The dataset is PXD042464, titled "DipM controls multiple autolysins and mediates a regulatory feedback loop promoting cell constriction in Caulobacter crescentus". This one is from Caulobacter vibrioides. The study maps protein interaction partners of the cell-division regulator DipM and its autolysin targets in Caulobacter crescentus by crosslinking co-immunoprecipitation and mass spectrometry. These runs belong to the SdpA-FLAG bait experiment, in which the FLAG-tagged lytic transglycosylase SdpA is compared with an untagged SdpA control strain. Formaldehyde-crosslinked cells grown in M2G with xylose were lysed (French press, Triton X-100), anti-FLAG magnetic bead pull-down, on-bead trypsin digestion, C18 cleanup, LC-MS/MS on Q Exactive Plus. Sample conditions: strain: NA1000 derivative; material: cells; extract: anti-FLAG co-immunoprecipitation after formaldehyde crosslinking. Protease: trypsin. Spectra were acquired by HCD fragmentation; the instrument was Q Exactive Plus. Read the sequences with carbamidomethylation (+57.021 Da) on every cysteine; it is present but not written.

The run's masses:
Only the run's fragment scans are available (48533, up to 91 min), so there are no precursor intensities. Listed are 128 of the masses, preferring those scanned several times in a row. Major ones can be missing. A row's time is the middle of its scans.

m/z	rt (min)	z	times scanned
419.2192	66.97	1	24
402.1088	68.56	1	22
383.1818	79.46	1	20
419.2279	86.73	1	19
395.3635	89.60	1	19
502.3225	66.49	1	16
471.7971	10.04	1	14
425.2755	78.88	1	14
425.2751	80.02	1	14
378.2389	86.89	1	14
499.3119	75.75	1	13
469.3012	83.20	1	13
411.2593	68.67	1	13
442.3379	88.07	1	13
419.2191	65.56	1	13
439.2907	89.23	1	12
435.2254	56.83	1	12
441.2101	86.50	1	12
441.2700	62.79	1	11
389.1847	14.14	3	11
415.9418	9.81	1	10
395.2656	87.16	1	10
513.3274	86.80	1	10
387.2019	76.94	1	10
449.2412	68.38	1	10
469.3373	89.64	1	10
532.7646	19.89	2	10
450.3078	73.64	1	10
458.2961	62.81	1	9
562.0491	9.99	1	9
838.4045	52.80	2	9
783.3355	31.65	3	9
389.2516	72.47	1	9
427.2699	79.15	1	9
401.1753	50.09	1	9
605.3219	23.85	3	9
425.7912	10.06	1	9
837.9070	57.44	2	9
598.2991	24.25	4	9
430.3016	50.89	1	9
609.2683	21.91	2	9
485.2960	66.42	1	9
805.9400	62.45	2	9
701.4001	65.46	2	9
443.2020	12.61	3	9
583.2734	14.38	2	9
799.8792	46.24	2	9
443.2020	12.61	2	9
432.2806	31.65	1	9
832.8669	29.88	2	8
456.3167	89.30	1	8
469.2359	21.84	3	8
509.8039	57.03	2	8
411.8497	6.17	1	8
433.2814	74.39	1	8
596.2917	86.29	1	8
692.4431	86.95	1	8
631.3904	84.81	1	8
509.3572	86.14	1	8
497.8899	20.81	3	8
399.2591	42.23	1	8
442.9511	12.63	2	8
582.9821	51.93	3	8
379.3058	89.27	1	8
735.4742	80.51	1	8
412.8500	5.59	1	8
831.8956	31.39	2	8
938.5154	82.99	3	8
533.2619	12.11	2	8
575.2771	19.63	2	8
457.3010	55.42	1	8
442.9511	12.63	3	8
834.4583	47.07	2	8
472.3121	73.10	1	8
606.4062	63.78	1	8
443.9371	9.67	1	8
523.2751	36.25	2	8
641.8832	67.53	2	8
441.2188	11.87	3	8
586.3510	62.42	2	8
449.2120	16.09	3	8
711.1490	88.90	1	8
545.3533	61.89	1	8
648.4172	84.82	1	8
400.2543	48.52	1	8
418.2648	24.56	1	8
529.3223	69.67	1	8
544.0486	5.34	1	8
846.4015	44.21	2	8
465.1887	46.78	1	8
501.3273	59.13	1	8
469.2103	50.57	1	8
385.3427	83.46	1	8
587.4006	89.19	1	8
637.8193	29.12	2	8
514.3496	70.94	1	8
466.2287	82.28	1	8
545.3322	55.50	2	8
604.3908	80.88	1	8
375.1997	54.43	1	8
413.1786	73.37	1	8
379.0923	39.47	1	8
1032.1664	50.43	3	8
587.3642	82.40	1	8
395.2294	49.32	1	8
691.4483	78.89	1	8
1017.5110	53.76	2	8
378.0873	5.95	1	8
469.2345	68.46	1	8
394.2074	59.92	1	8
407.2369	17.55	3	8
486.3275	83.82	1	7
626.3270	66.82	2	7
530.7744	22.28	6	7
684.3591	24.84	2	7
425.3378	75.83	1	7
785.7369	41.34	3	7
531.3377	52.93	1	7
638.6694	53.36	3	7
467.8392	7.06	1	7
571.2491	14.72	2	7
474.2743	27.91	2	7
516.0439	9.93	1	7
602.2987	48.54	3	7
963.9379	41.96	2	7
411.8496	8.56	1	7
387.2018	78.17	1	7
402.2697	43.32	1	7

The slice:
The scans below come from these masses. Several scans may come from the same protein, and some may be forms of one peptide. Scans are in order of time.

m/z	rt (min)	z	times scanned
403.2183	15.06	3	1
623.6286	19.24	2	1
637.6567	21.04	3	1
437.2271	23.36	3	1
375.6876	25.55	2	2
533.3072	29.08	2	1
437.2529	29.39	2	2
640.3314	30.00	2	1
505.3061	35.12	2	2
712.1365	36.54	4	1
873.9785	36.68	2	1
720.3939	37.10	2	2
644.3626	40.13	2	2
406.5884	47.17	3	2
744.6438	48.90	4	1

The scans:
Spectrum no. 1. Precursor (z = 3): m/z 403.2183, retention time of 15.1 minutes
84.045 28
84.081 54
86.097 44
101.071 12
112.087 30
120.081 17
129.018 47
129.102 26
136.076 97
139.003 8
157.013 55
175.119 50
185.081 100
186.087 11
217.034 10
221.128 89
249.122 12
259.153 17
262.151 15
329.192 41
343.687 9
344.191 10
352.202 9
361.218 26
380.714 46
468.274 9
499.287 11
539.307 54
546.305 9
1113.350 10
Assignments:
84.045  immonium E-H2O
84.081  immonium K-NH3
86.097  immonium L/I
101.071  immonium Q
112.087  immonium R-NH3
120.081  b(3)-H2O^2
136.076  immonium Y
175.119  y(1)
262.151  y(2)
344.191  y(3)-NH3
361.218  y(3)
499.287  b(5)
546.305  y(5)
Best hit: KAGLEYGQVSR 0.99
From: GumN superfamily protein (CCNA_00733, A0A0H3C5F2)

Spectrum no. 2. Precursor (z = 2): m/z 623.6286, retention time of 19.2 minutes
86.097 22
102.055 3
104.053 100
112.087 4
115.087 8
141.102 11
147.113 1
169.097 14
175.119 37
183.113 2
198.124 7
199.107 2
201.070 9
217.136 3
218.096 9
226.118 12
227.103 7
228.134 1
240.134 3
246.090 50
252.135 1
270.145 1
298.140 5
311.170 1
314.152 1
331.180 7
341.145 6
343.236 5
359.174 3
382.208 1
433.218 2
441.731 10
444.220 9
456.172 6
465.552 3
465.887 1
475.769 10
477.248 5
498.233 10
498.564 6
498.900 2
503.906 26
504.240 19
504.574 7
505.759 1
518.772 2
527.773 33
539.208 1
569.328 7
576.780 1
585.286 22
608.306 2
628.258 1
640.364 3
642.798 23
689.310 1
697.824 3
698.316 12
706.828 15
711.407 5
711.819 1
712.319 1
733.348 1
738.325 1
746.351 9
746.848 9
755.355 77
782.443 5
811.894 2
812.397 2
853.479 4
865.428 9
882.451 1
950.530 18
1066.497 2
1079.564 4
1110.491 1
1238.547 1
Assignments: no ion series assigned
Best hit: no reliable match
Seems to contain ions of: APEPAAAAPEPVK, 2+, precursor 624.33. Ions: y(1) 147.113, b(2) 169.097, b(3) 298.140, y(3) 343.236, y(5) 569.328, b(7) 608.306, y(6) 640.364, y(7) 711.407, y(8) 782.443, y(9) 853.479, y(10) 950.530

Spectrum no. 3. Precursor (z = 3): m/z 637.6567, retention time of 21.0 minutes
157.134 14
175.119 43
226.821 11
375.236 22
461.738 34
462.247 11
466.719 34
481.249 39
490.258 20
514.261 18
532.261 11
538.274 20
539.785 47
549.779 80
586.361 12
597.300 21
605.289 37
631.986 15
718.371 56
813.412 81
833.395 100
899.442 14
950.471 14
Assignments:
157.134  a(2)
175.119  y(1)
375.236  y(3)
481.249  y(8)^2
490.258  y(4)
514.261  int(DLRE)
539.785  b(9)^2
549.779  y(9)^2
597.300  b(10)^2
605.289  y(5)
631.986  parent-NH3^3
718.371  y(6)
813.412  b(7)
833.395  y(7)
899.442  y(15)^2
950.471  b(8)
Best hit: LADLREDHKDLDDSIR 0.99
From: Conserved coiled-coil domain protein (CCNA_03397, A0A0H3CBH5)

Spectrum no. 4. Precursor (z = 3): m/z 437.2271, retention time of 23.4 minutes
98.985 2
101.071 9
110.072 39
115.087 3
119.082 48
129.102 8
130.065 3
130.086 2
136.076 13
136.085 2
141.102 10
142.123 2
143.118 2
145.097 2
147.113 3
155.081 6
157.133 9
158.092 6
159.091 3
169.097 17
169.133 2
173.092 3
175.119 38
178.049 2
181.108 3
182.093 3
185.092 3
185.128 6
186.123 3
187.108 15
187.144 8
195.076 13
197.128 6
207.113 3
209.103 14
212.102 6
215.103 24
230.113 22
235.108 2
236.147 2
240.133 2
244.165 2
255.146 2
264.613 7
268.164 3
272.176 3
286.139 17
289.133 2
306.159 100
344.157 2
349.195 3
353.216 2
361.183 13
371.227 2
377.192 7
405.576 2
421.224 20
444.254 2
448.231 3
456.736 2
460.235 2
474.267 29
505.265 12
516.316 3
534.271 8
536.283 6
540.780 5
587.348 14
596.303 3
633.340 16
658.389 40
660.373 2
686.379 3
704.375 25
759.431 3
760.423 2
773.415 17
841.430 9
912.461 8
Assignments:
101.071  immonium Q
110.072  immonium H
141.102  int(AP-CO)
158.092  y(1)-NH3
169.097  int(AP)
175.119  y(1)
181.108  int(AH-CO)
209.103  int(AH)
212.102  b(2)-H2O
230.113  b(2)
240.133  int(APA)
289.133  y(2)-NH3
306.159  y(2)
377.192  int(APAH)
421.224  y(7)^2
448.231  y(8)-NH3^2
456.736  y(8)^2
505.265  y(9)^2
534.271  y(4)
540.780  y(10)^2
596.303  y(11)-NH3^2
633.340  y(5)
686.379  y(6)-H2O
704.375  y(6)
841.430  y(7)
912.461  y(8)
Best hit: TQAPAHAVLDMR 0.99
From: Two-component receiver protein SpdR (spdR, A0A0H3C6B9)

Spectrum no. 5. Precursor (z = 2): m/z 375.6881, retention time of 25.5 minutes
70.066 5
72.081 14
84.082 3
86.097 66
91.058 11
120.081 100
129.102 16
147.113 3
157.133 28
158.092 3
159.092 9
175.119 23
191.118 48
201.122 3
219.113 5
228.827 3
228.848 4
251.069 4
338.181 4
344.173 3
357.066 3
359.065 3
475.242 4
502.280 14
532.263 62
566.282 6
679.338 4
Assignments: no ion series assigned
Best hit: no reliable match

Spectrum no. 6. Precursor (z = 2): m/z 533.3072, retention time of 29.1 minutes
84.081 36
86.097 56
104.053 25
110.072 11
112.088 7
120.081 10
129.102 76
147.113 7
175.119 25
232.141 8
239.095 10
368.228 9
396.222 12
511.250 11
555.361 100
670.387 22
Assignments:
84.081  immonium K-NH3
86.097  immonium L/I
112.088  immonium R-NH3
175.119  y(1)
232.141  y(2)
368.228  a(4)
396.222  b(4)
511.250  b(5)
555.361  y(5)
670.387  y(6)
Best hit: (pyro)-QGKVDPLIGR 0.90
From: ATP-dependent clp protease ATP-binding subunit ClpA (clpA, A0A0H3C9D6)

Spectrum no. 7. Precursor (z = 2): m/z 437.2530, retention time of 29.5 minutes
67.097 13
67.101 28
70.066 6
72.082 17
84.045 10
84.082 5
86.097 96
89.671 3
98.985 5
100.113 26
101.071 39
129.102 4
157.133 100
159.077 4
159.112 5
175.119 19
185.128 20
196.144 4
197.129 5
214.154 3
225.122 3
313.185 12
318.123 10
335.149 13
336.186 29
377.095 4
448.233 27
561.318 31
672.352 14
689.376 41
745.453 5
Assignments:
84.045  immonium Q-NH3
86.097  immonium L/I
101.071  immonium Q
157.133  a(2)
175.119  y(1)
185.128  b(2)
313.185  b(3)
318.123  y(2)-NH3
335.149  y(2)
448.233  y(3)
561.318  y(4)
672.352  y(5)-NH3
689.376  y(5)
Best hit: AIQILCR 0.99
From: ATP-dependent clp protease ATP-binding subunit ClpA (clpA, A0A0H3C9D6)

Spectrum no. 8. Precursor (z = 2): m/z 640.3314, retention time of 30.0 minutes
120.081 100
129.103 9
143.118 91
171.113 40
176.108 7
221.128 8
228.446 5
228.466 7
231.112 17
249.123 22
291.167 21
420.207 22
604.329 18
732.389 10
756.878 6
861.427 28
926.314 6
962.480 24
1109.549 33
Assignments:
120.081  immonium F
129.103  y(1)-H2O
143.118  a(2)
171.113  b(2)
221.128  int(FT-CO)
231.112  int(FT-H2O)
249.123  int(FT)
291.167  y(3)
420.207  y(4)
604.329  y(6)
732.389  y(7)
861.427  y(8)
962.480  y(9)
1109.549  y(10)
Best hit: AVFTEQALESGK 0.99
From: Elongation factor Ts (tsf, B8GWS2)

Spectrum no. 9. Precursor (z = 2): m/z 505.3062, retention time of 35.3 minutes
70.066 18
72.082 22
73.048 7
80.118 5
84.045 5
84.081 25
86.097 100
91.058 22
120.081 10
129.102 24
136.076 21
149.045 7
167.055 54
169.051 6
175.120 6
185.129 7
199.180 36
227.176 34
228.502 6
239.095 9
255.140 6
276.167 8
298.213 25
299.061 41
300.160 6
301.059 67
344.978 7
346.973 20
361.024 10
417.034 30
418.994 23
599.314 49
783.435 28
Assignments:
70.066  immonium P
84.045  immonium E-H2O
86.097  immonium L/I
175.120  y(1)
185.129  int(LA)
199.180  a(2)
227.176  b(2)
276.167  y(2)
298.213  b(3)
300.160  y(5)^2
599.314  y(5)
783.435  y(7)
Best hit: ILALPPETR 0.99
From: Zn-dependent hydrolase, glyoxalase II family (CCNA_00483, A0A0H3C6Y7)

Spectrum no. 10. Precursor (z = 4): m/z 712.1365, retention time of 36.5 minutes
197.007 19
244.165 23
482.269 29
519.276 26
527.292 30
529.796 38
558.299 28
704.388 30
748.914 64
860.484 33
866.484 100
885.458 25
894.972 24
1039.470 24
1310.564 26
Assignments:
482.269  b(9)^2
519.276  y(5)
527.292  b(5)
529.796  y(11)^2
558.299  y(12)^2
704.388  y(7)
748.914  b(14)^2
860.484  y(9)
866.484  b(8)
885.458  y(18)^2
Best hit: AGLREPNKPIGSYLFSGPTGVGKTEAAK 0.90
From: ATP-dependent clp protease ATP-binding subunit ClpA (clpA, A0A0H3C9D6)

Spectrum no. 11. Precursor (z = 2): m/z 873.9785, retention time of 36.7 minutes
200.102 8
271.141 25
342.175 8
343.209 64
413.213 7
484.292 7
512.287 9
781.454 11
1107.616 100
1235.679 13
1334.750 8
Assignments:
200.102  b(2)
271.141  b(3)
342.175  b(4)
343.209  y(3)
413.213  b(5)
512.287  b(6)
781.454  y(7)
1107.616  y(10)
1235.679  y(11)
1334.750  y(12)
Best hit: AQAAAVQPQTPLIDPAR 0.99
From: Outer membrane lipoprotein Blc (CCNA_03011, A0A0H3CC38)

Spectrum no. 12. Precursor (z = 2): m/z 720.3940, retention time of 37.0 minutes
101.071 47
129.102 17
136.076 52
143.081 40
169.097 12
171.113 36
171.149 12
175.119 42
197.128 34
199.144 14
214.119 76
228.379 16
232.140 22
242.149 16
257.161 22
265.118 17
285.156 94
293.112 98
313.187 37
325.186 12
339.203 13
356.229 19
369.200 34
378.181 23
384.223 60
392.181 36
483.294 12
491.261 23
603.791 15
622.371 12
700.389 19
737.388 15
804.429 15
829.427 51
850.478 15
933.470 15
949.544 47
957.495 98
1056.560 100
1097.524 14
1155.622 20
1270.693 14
Assignments:
101.071  immonium Q
143.081  b(2)
171.113  int(AV)
171.149  int(VV-CO)
175.119  y(1)
199.144  int(VV)
214.119  b(3)
232.140  y(2)
242.149  int(AAV)
257.161  a(4)
285.156  b(4)
313.187  int(AAAV)
356.229  a(5)
369.200  y(3)
384.223  b(5)
483.294  b(6)
700.389  y(6)
829.427  y(7)
957.495  y(8)
1056.560  y(9)
1155.622  y(10)
Best hit: AAAAVVQEAFLHGR 0.99
From: 3-isopropylmalate dehydratase large subunit (leuC, B8GY66)

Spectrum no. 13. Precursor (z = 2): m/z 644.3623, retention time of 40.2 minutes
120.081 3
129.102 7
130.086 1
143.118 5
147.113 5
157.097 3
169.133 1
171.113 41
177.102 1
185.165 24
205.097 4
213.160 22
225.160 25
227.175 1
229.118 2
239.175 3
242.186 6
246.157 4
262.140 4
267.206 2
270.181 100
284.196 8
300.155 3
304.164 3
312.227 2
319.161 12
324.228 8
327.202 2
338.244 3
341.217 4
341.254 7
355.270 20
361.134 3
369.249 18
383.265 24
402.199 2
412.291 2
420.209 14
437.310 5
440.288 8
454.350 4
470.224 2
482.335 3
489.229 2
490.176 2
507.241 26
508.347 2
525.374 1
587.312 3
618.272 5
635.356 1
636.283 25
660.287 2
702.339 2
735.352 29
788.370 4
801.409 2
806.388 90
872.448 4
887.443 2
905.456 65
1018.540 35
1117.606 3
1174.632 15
Assignments:
129.102  y(1)-H2O
130.086  y(1)-NH3
143.118  a(2)
147.113  y(1)
157.097  int(GV)
171.113  b(2)
185.165  int(VL-CO)
213.160  int(VL)
229.118  int(VE)
242.186  a(3)
262.140  y(2)
270.181  b(3)
284.196  int(LVA)
300.155  int(AVE)
312.227  int(VLV)
319.161  y(3)
355.270  a(4)
361.134  int(STGD)
369.249  int(GVLV)
383.265  b(4)
402.199  y(4)-H2O
420.209  y(4)
482.335  b(5)
489.229  y(5)-H2O
507.241  y(5)
618.272  y(6)-H2O
635.356  parent-H2O^2
636.283  y(6)
735.352  y(7)
806.388  y(8)
887.443  y(9)-H2O
905.456  y(9)
1018.540  y(10)
1117.606  y(11)
1174.632  y(12)
Best hit: IGVLVAVESTGDK 0.99
From: Elongation factor Ts (tsf, B8GWS2)

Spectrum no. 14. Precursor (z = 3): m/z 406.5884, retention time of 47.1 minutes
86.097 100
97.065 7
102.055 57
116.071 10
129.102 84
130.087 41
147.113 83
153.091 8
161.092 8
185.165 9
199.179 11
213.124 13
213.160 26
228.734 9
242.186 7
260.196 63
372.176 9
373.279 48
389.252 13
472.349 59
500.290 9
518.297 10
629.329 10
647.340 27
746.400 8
Assignments:
86.097  immonium L/I
102.055  immonium E
129.102  y(1)-H2O
130.087  y(1)-NH3
147.113  y(1)
185.165  int(VL-CO)
213.160  int(VL)
242.186  y(2)-H2O
260.196  y(2)
372.176  int(LEE)
373.279  y(3)
389.252  b(3)
472.349  y(4)
500.290  b(4)-H2O
518.297  b(4)
629.329  b(5)-H2O
647.340  b(5)
746.400  b(6)
Best hit: KFLEEVVLLK 0.99
From: Elongation factor Ts (tsf, B8GWS2)

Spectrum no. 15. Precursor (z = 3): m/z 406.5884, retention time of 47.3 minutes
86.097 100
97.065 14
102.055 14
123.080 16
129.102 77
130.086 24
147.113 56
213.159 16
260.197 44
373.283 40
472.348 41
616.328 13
The same precursor as scan 14 and at about the same time. The peaks in common include that scan's y(1), y(2), y(3) and y(4).
Assignments:
86.097  immonium L/I
102.055  immonium E
129.102  y(1)-H2O
130.086  y(1)-NH3
147.113  y(1)
213.159  int(VL)
260.197  y(2)
373.283  y(3)
472.348  y(4)
Best hit: KFLEEVVLLK 0.90
From: Elongation factor Ts (tsf, B8GWS2)

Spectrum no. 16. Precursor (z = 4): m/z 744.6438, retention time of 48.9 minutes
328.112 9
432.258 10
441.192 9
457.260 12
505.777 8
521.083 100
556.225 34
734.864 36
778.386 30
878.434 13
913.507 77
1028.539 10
Assignments:
328.112  int(PDD)
432.258  y(3)
457.260  y(8)^2
505.777  b(10)^2
556.225  int(PDDLD)
734.864  y(13)^2
778.386  y(14)^2
913.507  y(8)
1028.539  y(9)
Best hit: KIAMHVAATSPLSLSPDDLDPAAIEREK 0.90
From: Elongation factor Ts (tsf, B8GWS2)

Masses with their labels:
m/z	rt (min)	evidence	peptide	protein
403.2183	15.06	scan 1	KAGLEYGQVSR	GumN superfamily protein (A0A0H3C5F2)
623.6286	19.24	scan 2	unassigned	-
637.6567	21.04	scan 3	LADLREDHKDLDDSIR	Conserved coiled-coil domain protein (A0A0H3CBH5)
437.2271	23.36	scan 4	TQAPAHAVLDMR	spdR
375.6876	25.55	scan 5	unassigned	-
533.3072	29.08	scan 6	(pyro)-QGKVDPLIGR	clpA
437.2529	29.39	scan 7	AIQILCR	clpA
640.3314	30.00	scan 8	AVFTEQALESGK	tsf
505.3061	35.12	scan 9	ILALPPETR	Zn-dependent hydrolase, glyoxalase II family (A0A0H3C6Y7)
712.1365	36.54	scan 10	AGLREPNKPIGSYLFSGPTGVGKTEAAK	clpA
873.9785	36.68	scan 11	AQAAAVQPQTPLIDPAR	Outer membrane lipoprotein Blc (A0A0H3CC38)
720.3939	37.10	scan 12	AAAAVVQEAFLHGR	leuC
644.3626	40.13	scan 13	IGVLVAVESTGDK	tsf
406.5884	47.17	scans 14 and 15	KFLEEVVLLK	tsf
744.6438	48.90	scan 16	KIAMHVAATSPLSLSPDDLDPAAIEREK	tsf

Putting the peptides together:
- Scans 6, 7 and 10: 3 peptides of ATP-dependent clp protease ATP-binding subunit ClpA (clpA, A0A0H3C9D6). These scans cover residues 194-203, 210-216 and 491-518 of its 776 residues.
- Scans 8, 13, 14, 15 and 16: 4 peptides of Elongation factor Ts (tsf, B8GWS2). These scans cover residues 170-182, 191-230 and 245-254 of its 312 residues.